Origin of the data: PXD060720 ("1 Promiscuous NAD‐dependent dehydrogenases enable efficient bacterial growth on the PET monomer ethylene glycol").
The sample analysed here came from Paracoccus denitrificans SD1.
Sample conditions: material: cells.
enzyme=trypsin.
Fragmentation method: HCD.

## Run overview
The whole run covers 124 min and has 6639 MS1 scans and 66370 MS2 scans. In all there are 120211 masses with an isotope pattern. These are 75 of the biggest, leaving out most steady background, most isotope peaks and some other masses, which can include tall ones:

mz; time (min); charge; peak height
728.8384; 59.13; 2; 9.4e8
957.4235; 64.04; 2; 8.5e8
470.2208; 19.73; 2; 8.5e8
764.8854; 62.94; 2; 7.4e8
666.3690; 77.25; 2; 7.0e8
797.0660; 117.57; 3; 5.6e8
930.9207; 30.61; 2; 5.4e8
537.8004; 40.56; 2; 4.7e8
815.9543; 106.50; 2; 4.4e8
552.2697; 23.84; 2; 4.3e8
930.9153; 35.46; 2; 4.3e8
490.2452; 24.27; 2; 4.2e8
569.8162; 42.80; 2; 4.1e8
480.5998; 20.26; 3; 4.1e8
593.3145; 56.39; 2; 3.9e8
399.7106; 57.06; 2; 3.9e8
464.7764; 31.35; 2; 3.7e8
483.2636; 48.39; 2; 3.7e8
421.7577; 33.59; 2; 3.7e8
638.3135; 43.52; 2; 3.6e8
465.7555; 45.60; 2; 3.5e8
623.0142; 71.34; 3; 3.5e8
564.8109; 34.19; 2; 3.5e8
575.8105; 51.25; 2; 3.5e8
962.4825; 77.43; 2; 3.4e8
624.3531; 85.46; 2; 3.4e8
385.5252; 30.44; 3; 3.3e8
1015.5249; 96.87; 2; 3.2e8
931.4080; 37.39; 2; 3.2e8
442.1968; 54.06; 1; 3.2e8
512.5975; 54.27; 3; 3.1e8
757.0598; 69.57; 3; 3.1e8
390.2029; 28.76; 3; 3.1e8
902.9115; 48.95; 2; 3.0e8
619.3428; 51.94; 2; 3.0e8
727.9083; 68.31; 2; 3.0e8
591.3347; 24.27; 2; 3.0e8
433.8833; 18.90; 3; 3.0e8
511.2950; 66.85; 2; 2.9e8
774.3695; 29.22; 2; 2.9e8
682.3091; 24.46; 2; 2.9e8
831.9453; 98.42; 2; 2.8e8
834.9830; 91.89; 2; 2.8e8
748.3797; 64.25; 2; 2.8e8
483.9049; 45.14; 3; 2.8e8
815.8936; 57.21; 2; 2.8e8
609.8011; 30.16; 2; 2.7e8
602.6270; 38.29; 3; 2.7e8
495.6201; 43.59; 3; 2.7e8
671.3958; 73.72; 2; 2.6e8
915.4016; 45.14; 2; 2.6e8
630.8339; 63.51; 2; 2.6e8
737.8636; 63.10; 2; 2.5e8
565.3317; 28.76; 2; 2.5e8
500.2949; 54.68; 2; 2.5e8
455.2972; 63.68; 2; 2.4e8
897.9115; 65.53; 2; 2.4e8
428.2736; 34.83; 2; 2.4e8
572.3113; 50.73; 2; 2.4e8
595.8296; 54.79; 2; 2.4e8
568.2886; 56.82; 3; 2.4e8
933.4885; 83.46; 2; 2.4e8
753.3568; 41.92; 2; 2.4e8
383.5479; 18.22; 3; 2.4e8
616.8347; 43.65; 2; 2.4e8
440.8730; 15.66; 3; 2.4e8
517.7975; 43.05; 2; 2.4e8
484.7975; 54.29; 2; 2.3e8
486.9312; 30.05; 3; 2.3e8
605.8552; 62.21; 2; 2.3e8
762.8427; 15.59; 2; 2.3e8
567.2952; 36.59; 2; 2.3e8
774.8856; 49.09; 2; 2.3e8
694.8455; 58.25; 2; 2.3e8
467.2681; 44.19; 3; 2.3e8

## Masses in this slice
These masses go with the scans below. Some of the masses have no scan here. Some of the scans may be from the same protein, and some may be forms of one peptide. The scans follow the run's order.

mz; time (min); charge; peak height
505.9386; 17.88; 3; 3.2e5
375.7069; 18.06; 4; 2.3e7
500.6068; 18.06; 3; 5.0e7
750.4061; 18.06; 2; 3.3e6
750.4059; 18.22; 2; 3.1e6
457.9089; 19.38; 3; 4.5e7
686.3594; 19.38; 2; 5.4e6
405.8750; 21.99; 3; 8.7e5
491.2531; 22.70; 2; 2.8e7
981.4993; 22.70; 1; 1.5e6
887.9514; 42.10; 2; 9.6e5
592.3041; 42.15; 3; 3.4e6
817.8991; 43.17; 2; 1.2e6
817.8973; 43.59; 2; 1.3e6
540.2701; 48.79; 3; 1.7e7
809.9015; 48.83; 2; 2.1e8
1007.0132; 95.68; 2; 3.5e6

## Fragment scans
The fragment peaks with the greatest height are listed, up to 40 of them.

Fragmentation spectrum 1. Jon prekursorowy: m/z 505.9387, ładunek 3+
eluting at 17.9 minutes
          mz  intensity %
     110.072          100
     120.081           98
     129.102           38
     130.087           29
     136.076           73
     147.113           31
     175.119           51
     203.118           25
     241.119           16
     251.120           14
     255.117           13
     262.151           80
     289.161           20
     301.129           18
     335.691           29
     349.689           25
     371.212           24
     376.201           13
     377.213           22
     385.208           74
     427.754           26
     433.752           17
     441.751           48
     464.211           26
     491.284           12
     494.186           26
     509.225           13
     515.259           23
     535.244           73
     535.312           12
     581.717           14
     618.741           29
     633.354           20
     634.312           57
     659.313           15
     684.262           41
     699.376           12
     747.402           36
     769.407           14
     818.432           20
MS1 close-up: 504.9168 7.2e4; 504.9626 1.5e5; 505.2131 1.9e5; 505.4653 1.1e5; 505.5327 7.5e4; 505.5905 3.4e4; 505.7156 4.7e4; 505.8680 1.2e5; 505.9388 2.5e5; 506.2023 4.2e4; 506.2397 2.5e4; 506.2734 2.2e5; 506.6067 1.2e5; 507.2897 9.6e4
Rank 1: KRP(+15.99)HYAIVASDSR (prob. 0.65); or KRPH(+15.99)YAIVASDSR (prob. 0.05)
Fragment assignments (best match):
imm(H): 110.07
imm(Y): 136.08
y1: 175.12
y2: 262.15
internal-HY: 301.13
b5 2+: 349.69
b6-H2O 2+: 376.20
b6 2+: 385.21
b7 2+: 441.75
y4: 464.21
b8 2+: 491.28
y5: 535.24
b4: 535.31
y6: 634.31
y7: 747.40
b6: 769.41
y8: 818.43

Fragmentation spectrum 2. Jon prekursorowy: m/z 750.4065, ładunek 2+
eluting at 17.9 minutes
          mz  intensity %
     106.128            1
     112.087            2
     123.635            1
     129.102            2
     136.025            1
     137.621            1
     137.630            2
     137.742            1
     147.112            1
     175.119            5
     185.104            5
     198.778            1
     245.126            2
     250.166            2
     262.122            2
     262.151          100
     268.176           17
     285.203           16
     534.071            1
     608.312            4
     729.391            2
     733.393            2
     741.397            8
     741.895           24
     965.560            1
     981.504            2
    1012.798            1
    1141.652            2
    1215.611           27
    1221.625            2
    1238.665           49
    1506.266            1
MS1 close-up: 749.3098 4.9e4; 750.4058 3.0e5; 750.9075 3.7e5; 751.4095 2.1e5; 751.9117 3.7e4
Rank 1: KRPHYAIVASDSR (prob. 0.90)
Fragment assignments:
imm(R-NH3): 112.09
y1: 175.12
y2-NH3: 245.13
y2: 262.15
b2-NH3: 268.18
b2: 285.20
y11 2+: 608.31
y7-H2O: 729.39
precursor-H2O 2+: 741.40
precursor-NH3 2+: 741.90
b8: 965.56
y9: 981.50
y11: 1215.61
b11: 1238.67

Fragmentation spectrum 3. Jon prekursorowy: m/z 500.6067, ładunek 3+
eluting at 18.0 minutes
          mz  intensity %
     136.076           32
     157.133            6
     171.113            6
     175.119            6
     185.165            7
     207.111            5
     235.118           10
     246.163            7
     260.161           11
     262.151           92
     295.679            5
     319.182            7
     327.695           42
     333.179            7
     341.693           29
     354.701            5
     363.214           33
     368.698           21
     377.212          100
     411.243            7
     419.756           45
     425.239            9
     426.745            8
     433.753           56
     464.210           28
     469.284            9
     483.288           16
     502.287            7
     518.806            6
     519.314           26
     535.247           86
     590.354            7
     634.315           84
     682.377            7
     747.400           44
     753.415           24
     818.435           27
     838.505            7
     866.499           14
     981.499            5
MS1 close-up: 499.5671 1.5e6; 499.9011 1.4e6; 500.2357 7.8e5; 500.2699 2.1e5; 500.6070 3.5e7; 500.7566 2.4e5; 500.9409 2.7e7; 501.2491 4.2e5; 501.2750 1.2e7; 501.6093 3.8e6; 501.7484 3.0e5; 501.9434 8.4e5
Same neutral mass as scan 2, at another charge and at about the same time. Recurring here: that scan's y1, y2 and y9.
Rank 1: KRPHYAIVASDSR (prob. 0.99)
Fragment assignments:
imm(Y): 136.08
internal-VA: 171.11
y1: 175.12
internal-PH: 235.12
b4 2+: 260.16
y2: 262.15
b5-NH3 2+: 333.18
b5 2+: 341.69
b6-NH3 2+: 368.70
b6 2+: 377.21
b7-NH3 2+: 425.24
b7 2+: 433.75
y4: 464.21
b8 2+: 483.29
b4-NH3: 502.29
b9 2+: 518.81
b4: 519.31
y5: 535.25
y6: 634.32
b5: 682.38
y7: 747.40
b6: 753.42
y8: 818.44
a7: 838.51
b7: 866.50
y9: 981.50

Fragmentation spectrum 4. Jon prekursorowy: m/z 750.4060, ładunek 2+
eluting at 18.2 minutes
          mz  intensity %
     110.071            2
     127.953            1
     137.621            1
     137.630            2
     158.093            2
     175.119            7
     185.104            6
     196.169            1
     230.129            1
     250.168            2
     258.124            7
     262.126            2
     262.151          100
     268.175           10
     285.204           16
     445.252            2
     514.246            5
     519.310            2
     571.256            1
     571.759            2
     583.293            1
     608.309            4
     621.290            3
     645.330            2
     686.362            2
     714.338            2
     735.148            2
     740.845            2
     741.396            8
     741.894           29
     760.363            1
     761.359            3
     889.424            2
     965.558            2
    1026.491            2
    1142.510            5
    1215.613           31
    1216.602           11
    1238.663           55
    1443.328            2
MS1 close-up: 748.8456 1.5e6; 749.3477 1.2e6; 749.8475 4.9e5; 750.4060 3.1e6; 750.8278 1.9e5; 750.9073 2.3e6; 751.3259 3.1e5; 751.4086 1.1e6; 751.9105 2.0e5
The same neutral mass as scan 3, at another charge and at about the same time. Recurring here: scan 3's b4, y1 and y2.
Rank 1: KRPHYAIVASDSR (prob. 0.99)
Fragment assignments:
imm(H): 110.07
y1-NH3: 158.09
y1: 175.12
y2: 262.15
b2-NH3: 268.18
b2: 285.20
b4: 519.31
y11 2+: 608.31
y12 2+: 686.36
precursor-H2O 2+: 741.40
precursor-NH3 2+: 741.89
b8: 965.56
y11: 1215.61
b11: 1238.66

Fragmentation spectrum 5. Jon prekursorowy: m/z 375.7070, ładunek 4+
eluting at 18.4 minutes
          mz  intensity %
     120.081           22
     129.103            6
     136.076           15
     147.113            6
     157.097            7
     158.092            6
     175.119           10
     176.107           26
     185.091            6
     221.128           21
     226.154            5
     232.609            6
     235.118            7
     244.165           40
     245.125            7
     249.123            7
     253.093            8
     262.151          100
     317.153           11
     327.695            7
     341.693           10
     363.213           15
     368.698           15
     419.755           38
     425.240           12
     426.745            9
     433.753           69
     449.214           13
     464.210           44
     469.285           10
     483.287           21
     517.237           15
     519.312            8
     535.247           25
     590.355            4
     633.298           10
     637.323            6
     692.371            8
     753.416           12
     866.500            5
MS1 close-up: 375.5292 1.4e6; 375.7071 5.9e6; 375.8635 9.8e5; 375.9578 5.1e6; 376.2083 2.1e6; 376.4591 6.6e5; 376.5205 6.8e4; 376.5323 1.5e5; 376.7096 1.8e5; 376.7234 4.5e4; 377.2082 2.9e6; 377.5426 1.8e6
The same neutral mass as scan 3, at another charge and at about the same time. The peaks in common include that scan's b6, b7, b7 2+, b8 2+, y1, y2, y4 and y5.
Rank 1: KRPHYAIVASDSR (prob. 0.99)
Fragment assignments:
imm(Y): 136.08
y1-NH3: 158.09
y1: 175.12
y4 2+: 232.61
internal-PH: 235.12
y2-NH3: 245.13
y2: 262.15
b5 2+: 341.69
b6-NH3 2+: 368.70
b7-NH3 2+: 425.24
b7 2+: 433.75
y4: 464.21
b8 2+: 483.29
y5-H2O: 517.24
b4: 519.31
y5: 535.25
b6: 753.42
b7: 866.50

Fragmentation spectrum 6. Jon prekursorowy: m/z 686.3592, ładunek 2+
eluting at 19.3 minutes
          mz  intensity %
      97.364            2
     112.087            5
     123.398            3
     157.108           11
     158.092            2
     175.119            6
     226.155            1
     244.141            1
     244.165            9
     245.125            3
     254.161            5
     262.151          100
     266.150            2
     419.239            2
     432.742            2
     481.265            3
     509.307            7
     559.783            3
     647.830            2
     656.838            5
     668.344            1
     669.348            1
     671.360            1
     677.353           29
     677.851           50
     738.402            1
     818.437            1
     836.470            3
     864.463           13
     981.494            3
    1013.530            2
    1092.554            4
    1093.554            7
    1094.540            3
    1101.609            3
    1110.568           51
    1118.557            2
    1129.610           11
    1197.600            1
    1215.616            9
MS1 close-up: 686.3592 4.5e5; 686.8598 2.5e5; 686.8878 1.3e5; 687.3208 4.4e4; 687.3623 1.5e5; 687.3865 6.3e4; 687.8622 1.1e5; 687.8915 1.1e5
Compared with scan 4, this peptide measures about 128.09 Da lighter. The peaks in common include scan 4's y1, y2 and y11. Shifted by that mass: scan 4's b11 to 1110.57 (b10 here).
Rank 1: RPHYAIVASDSR (prob. 0.99)
Fragment assignments:
imm(R-NH3): 112.09
y1-H2O: 157.11
y1-NH3: 158.09
y1: 175.12
y2-H2O: 244.14
y2-NH3: 245.13
b2: 254.16
y2: 262.15
b7 2+: 419.24
y10 2+: 559.78
precursor-H2O 2+: 677.35
precursor-NH3 2+: 677.85
b6: 738.40
y8: 818.44
y9: 981.49
b10-H2O: 1092.55
b10: 1110.57
y10: 1118.56
b11: 1197.60
y11: 1215.62

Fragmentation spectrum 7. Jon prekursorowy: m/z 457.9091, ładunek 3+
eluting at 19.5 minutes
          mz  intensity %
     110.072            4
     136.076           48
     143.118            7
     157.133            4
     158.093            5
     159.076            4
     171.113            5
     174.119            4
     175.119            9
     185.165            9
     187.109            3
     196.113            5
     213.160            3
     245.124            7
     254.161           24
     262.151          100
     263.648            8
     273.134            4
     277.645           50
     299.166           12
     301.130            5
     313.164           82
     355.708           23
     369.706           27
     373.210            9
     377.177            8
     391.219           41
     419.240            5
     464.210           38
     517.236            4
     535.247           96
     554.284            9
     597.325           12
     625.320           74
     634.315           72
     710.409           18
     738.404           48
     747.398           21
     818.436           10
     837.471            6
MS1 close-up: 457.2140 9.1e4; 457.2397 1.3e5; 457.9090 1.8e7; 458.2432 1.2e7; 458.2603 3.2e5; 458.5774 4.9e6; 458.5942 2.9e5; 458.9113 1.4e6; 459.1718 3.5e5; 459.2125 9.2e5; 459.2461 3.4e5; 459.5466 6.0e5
The same neutral mass as scan 6, in a different charge state and at about the same time. Recurring here: scan 6's b2, b6, b7 2+, y1, y2 and y8.
Rank 1: RPHYAIVASDSR (prob. 0.99)
Fragment assignments:
imm(H): 110.07
imm(Y): 136.08
internal-VA-CO: 143.12
y1-NH3: 158.09
internal-AS: 159.08
internal-VA: 171.11
y1: 175.12
internal-IV-CO: 185.17
b3-H2O 2+: 187.11
b3 2+: 196.11
internal-IV: 213.16
y2-NH3: 245.12
b2: 254.16
y2: 262.15
internal-HY-CO: 273.13
b4 2+: 277.65
internal-HY: 301.13
b5 2+: 313.16
b6 2+: 369.71
b3-H2O: 373.21
y3: 377.18
b3: 391.22
b7 2+: 419.24
y4: 464.21
y5-H2O: 517.24
y5: 535.25
b4: 554.28
a5: 597.33
b5: 625.32
y6: 634.32
a6: 710.41
b6: 738.40
y7: 747.40
y8: 818.44
b7: 837.47

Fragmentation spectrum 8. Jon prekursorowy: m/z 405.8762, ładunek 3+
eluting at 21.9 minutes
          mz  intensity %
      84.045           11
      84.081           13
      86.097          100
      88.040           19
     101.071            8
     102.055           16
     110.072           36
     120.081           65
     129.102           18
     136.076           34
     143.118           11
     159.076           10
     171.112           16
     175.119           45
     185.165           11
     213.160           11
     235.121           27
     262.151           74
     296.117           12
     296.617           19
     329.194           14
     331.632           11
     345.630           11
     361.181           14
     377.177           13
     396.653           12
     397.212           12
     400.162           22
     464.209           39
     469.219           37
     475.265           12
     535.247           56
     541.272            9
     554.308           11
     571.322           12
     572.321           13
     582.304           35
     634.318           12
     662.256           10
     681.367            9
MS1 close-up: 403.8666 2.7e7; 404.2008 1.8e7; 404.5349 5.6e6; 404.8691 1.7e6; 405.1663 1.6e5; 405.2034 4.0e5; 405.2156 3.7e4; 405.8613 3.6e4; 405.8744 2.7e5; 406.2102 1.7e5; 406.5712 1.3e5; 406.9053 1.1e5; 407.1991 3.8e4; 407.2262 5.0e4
Relative to scan 6, the neutral mass is about 156.10 Da lighter. The peaks in common include scan 6's y1 and y2. Moved by the same mass: scan 6's b6 to 582.30 (b5 here).
Rank 1: PHYAIVASDSR (prob. 0.99)
Fragment assignments:
imm(L/I): 86.10
imm(D): 88.04
imm(H): 110.07
imm(Y): 136.08
internal-VA-CO: 143.12
internal-AS: 159.08
internal-VA: 171.11
y1: 175.12
internal-IV-CO: 185.17
internal-IV: 213.16
b2: 235.12
y2: 262.15
y3: 377.18
y4: 464.21
b4: 469.22
y5: 535.25
a5: 554.31
b5: 582.30
y6: 634.32
b6: 681.37

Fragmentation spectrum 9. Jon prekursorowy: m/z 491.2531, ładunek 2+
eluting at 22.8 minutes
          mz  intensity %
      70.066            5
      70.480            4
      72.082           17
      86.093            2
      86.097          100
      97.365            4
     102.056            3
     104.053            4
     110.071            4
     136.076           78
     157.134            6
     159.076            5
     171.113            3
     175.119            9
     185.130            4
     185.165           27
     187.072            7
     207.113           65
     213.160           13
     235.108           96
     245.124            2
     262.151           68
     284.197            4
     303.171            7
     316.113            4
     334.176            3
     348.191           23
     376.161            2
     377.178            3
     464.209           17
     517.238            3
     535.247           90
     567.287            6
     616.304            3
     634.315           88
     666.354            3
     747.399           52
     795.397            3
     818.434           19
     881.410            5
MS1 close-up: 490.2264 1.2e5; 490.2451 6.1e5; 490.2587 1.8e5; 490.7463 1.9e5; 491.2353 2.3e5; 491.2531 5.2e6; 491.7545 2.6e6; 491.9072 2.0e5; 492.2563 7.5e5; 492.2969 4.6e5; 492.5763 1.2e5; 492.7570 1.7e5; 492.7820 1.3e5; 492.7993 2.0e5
Compared with scan 8, this peptide measures about 234.12 Da lighter. Recurring here: scan 8's y1, y2, y3, y4, y5 and y6. Moved by the same mass: that scan's b4 to 235.11 (b2 here), b5 to 348.19 (b3 here).
Rank 1: YAIVASDSR (prob. 0.99)
Fragment assignments:
imm(V): 72.08
imm(L/I): 86.10
imm(Y): 136.08
internal-AI-CO: 157.13
internal-AS: 159.08
internal-VA: 171.11
y1: 175.12
internal-AI: 185.13
internal-IV-CO: 185.17
a2: 207.11
internal-IV: 213.16
b2: 235.11
y2-NH3: 245.12
y2: 262.15
internal-AIV: 284.20
b3: 348.19
y3: 377.18
y4: 464.21
y5-H2O: 517.24
y5: 535.25
y6-H2O: 616.30
y6: 634.32
y7: 747.40
y8: 818.43

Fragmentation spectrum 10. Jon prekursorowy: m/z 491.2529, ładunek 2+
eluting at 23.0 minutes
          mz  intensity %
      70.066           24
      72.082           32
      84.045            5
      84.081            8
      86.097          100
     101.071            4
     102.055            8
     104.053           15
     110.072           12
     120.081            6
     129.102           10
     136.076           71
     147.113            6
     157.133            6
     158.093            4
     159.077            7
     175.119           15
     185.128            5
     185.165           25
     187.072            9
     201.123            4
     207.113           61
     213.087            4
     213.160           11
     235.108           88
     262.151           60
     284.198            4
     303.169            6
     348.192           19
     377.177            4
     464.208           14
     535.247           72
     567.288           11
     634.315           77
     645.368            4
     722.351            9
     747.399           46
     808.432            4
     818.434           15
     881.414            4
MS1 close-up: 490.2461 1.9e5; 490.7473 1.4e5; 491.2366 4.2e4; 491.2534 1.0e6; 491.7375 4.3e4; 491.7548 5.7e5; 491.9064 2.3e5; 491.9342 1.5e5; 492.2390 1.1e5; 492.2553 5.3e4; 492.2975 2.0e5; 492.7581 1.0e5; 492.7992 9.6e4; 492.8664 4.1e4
Same precursor as scan 9 and at about the same time. Shared peaks include scan 9's y1, y2, y3, y4, y5, y6, y7 and y8.
Rank 1: YAIVASDSR (prob. 0.99)
Fragment assignments:
imm(V): 72.08
imm(L/I): 86.10
imm(Y): 136.08
internal-AI-CO: 157.13
y1-NH3: 158.09
internal-AS: 159.08
y1: 175.12
internal-AI: 185.13
internal-IV-CO: 185.17
a2: 207.11
internal-IV: 213.16
b2: 235.11
y2: 262.15
internal-AIV: 284.20
b3: 348.19
y3: 377.18
y4: 464.21
y5: 535.25
y6: 634.32
y7: 747.40
y8: 818.43

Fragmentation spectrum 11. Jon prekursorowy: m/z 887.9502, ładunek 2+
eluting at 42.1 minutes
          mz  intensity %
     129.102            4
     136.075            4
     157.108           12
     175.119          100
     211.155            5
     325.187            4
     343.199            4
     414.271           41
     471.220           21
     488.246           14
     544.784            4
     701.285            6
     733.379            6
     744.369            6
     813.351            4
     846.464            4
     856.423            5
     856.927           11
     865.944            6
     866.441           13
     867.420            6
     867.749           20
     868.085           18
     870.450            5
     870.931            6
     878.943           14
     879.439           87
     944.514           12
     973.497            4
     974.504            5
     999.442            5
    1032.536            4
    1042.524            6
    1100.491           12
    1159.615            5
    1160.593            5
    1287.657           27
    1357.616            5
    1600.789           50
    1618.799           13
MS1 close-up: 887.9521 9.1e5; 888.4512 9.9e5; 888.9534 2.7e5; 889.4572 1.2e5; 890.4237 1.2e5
Rank 1: RVQYWLGQGAQPTDR (prob. 0.99)
Fragment assignments:
imm(Y): 136.08
y1-H2O: 157.11
y1: 175.12
y4-NH3: 471.22
y4: 488.25
b9 2+: 544.78
b5: 733.38
y7: 744.37
b6: 846.46
precursor-H2O 2+: 878.94
precursor-NH3 2+: 879.44
y10: 1042.52
b10: 1159.62
b11: 1287.66
b14: 1600.79
y14: 1618.80

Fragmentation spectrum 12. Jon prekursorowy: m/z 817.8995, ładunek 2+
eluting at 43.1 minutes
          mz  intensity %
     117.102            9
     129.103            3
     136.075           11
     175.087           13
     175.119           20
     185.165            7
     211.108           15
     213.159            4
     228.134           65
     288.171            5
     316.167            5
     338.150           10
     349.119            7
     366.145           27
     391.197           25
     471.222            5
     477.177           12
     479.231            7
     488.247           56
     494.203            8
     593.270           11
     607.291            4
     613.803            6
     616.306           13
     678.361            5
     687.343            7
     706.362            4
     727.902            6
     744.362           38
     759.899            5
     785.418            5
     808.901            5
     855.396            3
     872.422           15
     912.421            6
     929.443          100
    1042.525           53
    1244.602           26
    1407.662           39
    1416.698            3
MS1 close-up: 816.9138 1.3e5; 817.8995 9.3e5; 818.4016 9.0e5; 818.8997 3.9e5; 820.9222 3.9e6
Compared with scan 11, the neutral mass is about 140.10 Da lighter. The peaks in common include scan 11's y1, y4, y7 and y10. Shifted by that mass: scan 11's b5 to 593.27 (b4 here), b6 to 706.36 (b5 here).
Rank 1: VQYW(+15.99)LGQGAQPTDR (prob. 0.75)
Fragment assignments:
imm(Y): 136.08
y1: 175.12
b2-NH3: 211.11
b2: 228.13
internal-W(+15.99)L-CO: 288.17
internal-W(+15.99)L: 316.17
internal-YW(+15.99)-CO: 338.15
internal-YW(+15.99): 366.15
b3: 391.20
y4-NH3: 471.22
internal-YW(+15.99)L: 479.23
y4: 488.25
internal-QYW(+15.99): 494.20
b4: 593.27
internal-QYW(+15.99)L: 607.29
y11-H2O 2+: 613.80
y5: 616.31
a5: 678.36
y6: 687.34
b5: 706.36
y7: 744.36
precursor-H2O 2+: 808.90
y8-NH3: 855.40
y8: 872.42
y9-NH3: 912.42
y9: 929.44
y10: 1042.53
b11: 1244.60
y12: 1407.66

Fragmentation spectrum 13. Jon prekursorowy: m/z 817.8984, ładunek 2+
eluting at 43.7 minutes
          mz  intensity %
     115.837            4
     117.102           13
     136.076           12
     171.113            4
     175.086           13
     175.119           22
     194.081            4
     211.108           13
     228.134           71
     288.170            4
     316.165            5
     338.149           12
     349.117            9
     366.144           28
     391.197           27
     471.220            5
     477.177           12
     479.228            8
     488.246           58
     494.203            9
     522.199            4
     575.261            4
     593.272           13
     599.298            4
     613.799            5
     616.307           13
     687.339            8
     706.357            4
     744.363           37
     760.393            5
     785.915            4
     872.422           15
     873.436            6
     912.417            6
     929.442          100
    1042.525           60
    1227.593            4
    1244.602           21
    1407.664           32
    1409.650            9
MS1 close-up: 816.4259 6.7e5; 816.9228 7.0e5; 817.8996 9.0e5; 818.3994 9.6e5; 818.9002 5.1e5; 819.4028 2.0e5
Against scan 11, this peptide measures about 140.10 Da lighter. Shared peaks include that scan's y1, y4, y7 and y10. Moved by the same mass: that scan's b5 to 593.27 (b4 here), b6 to 706.36 (b5 here).
Rank 1: VQYW(+15.99)LGQGAQPTDR (prob. 0.75)
Fragment assignments:
imm(Y): 136.08
internal-LG: 171.11
y1: 175.12
b2-NH3: 211.11
b2: 228.13
internal-W(+15.99)L-CO: 288.17
internal-W(+15.99)L: 316.17
internal-YW(+15.99)-CO: 338.15
internal-YW(+15.99): 366.14
b3: 391.20
y4-NH3: 471.22
internal-YW(+15.99)L: 479.23
y4: 488.25
internal-QYW(+15.99): 494.20
b4-H2O: 575.26
b4: 593.27
y11-H2O 2+: 613.80
y5: 616.31
y6: 687.34
b5: 706.36
y7: 744.36
y8: 872.42
y9-NH3: 912.42
y9: 929.44
y10: 1042.53
b11: 1244.60
y12: 1407.66

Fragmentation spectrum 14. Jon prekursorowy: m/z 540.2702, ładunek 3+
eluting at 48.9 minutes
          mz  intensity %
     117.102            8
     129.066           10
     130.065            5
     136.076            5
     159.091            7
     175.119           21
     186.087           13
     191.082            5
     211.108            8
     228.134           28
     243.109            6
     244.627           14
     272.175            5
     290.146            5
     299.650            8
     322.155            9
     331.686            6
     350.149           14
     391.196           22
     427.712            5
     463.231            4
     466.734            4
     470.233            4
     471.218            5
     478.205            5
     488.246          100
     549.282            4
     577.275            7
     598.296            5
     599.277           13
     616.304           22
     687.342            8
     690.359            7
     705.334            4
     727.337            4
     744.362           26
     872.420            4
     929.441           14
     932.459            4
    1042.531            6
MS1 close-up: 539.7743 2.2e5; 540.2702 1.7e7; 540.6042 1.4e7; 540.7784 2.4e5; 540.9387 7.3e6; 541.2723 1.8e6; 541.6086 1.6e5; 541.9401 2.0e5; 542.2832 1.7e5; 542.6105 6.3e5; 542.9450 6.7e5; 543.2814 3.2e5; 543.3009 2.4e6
Relative to scan 11, the neutral mass is about 156.10 Da lighter. The peaks in common include that scan's y1, y4, y7 and y10. Shifted by that mass: scan 11's b5 to 577.28 (b4 here), b6 to 690.36 (b5 here).
Rank 1: VQYWLGQGAQPTDR (prob. 0.99)
Fragment assignments:
internal-GA: 129.07
imm(Y): 136.08
imm(W): 159.09
y1: 175.12
internal-GQ: 186.09
b2-NH3: 211.11
b2: 228.13
internal-GQG: 243.11
y4 2+: 244.63
y2: 290.15
y5-H2O 2+: 299.65
internal-YW-CO: 322.16
internal-YW: 350.15
b3: 391.20
y8-H2O 2+: 427.71
internal-YWL: 463.23
y4-H2O: 470.23
y4-NH3: 471.22
internal-QYW: 478.21
y4: 488.25
a4: 549.28
b4: 577.28
y5-H2O: 598.30
y5-NH3: 599.28
y5: 616.30
y6: 687.34
b5: 690.36
y7-NH3: 727.34
y7: 744.36
y8: 872.42
y9: 929.44
b8: 932.46
y10: 1042.53

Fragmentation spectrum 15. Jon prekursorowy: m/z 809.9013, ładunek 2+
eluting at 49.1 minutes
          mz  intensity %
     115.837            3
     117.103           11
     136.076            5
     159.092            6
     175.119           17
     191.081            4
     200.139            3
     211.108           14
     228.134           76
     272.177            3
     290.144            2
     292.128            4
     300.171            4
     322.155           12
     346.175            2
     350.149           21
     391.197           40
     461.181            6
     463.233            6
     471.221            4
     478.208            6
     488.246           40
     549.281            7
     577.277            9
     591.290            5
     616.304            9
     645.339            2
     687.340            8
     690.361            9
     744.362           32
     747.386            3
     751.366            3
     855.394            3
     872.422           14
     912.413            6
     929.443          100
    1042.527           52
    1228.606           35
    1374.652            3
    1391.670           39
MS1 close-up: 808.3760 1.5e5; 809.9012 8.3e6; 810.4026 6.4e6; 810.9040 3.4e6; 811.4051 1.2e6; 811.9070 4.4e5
The same neutral mass as scan 14, at another charge and at about the same time. Shared peaks include that scan's y2, y4, y5, y6, y7, y8, y9 and y10.
Rank 1: VQYWLGQGAQPTDR (prob. 0.99)
Fragment assignments:
imm(Y): 136.08
imm(W): 159.09
y1: 175.12
a2: 200.14
b2-NH3: 211.11
b2: 228.13
internal-WL-CO: 272.18
y2: 290.14
internal-QY: 292.13
internal-WL: 300.17
internal-YW-CO: 322.16
internal-YW: 350.15
b3: 391.20
internal-YWL: 463.23
y4-NH3: 471.22
internal-QYW: 478.21
y4: 488.25
a4: 549.28
b4: 577.28
internal-QYWL: 591.29
y5: 616.30
y6: 687.34
b5: 690.36
y7: 744.36
b6: 747.39
y13-H2O 2+: 751.37
y8-NH3: 855.39
y8: 872.42
y9-NH3: 912.41
y9: 929.44
y10: 1042.53
b11: 1228.61
y12-NH3: 1374.65
y12: 1391.67

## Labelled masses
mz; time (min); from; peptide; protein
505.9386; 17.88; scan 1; KRP(+15.99)HYAIVASDSR (uncertain); rpsP, if the peptide is right
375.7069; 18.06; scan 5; KRPHYAIVASDSR; rpsP
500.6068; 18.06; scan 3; KRPHYAIVASDSR; rpsP
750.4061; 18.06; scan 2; KRPHYAIVASDSR; rpsP
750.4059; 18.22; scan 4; KRPHYAIVASDSR; rpsP
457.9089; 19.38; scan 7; RPHYAIVASDSR; rpsP
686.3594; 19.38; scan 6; RPHYAIVASDSR; rpsP
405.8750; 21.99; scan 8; PHYAIVASDSR; rpsP
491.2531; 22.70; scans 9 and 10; YAIVASDSR; rpsP
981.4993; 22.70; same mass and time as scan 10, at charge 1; YAIVASDSR; rpsP
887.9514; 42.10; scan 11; RVQYWLGQGAQPTDR; rpsP
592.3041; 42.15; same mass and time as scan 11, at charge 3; RVQYWLGQGAQPTDR; rpsP
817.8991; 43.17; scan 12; VQYW(+15.99)LGQGAQPTDR (uncertain); rpsP, if the peptide is right
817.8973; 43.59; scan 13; VQYW(+15.99)LGQGAQPTDR (uncertain); rpsP, if the peptide is right
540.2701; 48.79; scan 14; VQYWLGQGAQPTDR; rpsP
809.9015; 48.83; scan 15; VQYWLGQGAQPTDR; rpsP
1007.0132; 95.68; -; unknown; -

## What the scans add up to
- Scans 2, 3, 4, 5, 6, 7, 8, 9, 10, 11, 14 and 15: 6 peptides of Small ribosomal subunit protein bS16 (rpsP, A1B8V3). These scans cover residues 14-26 and 58-72 of its 124 residues. Scans 1, 12 and 13 may belong here too.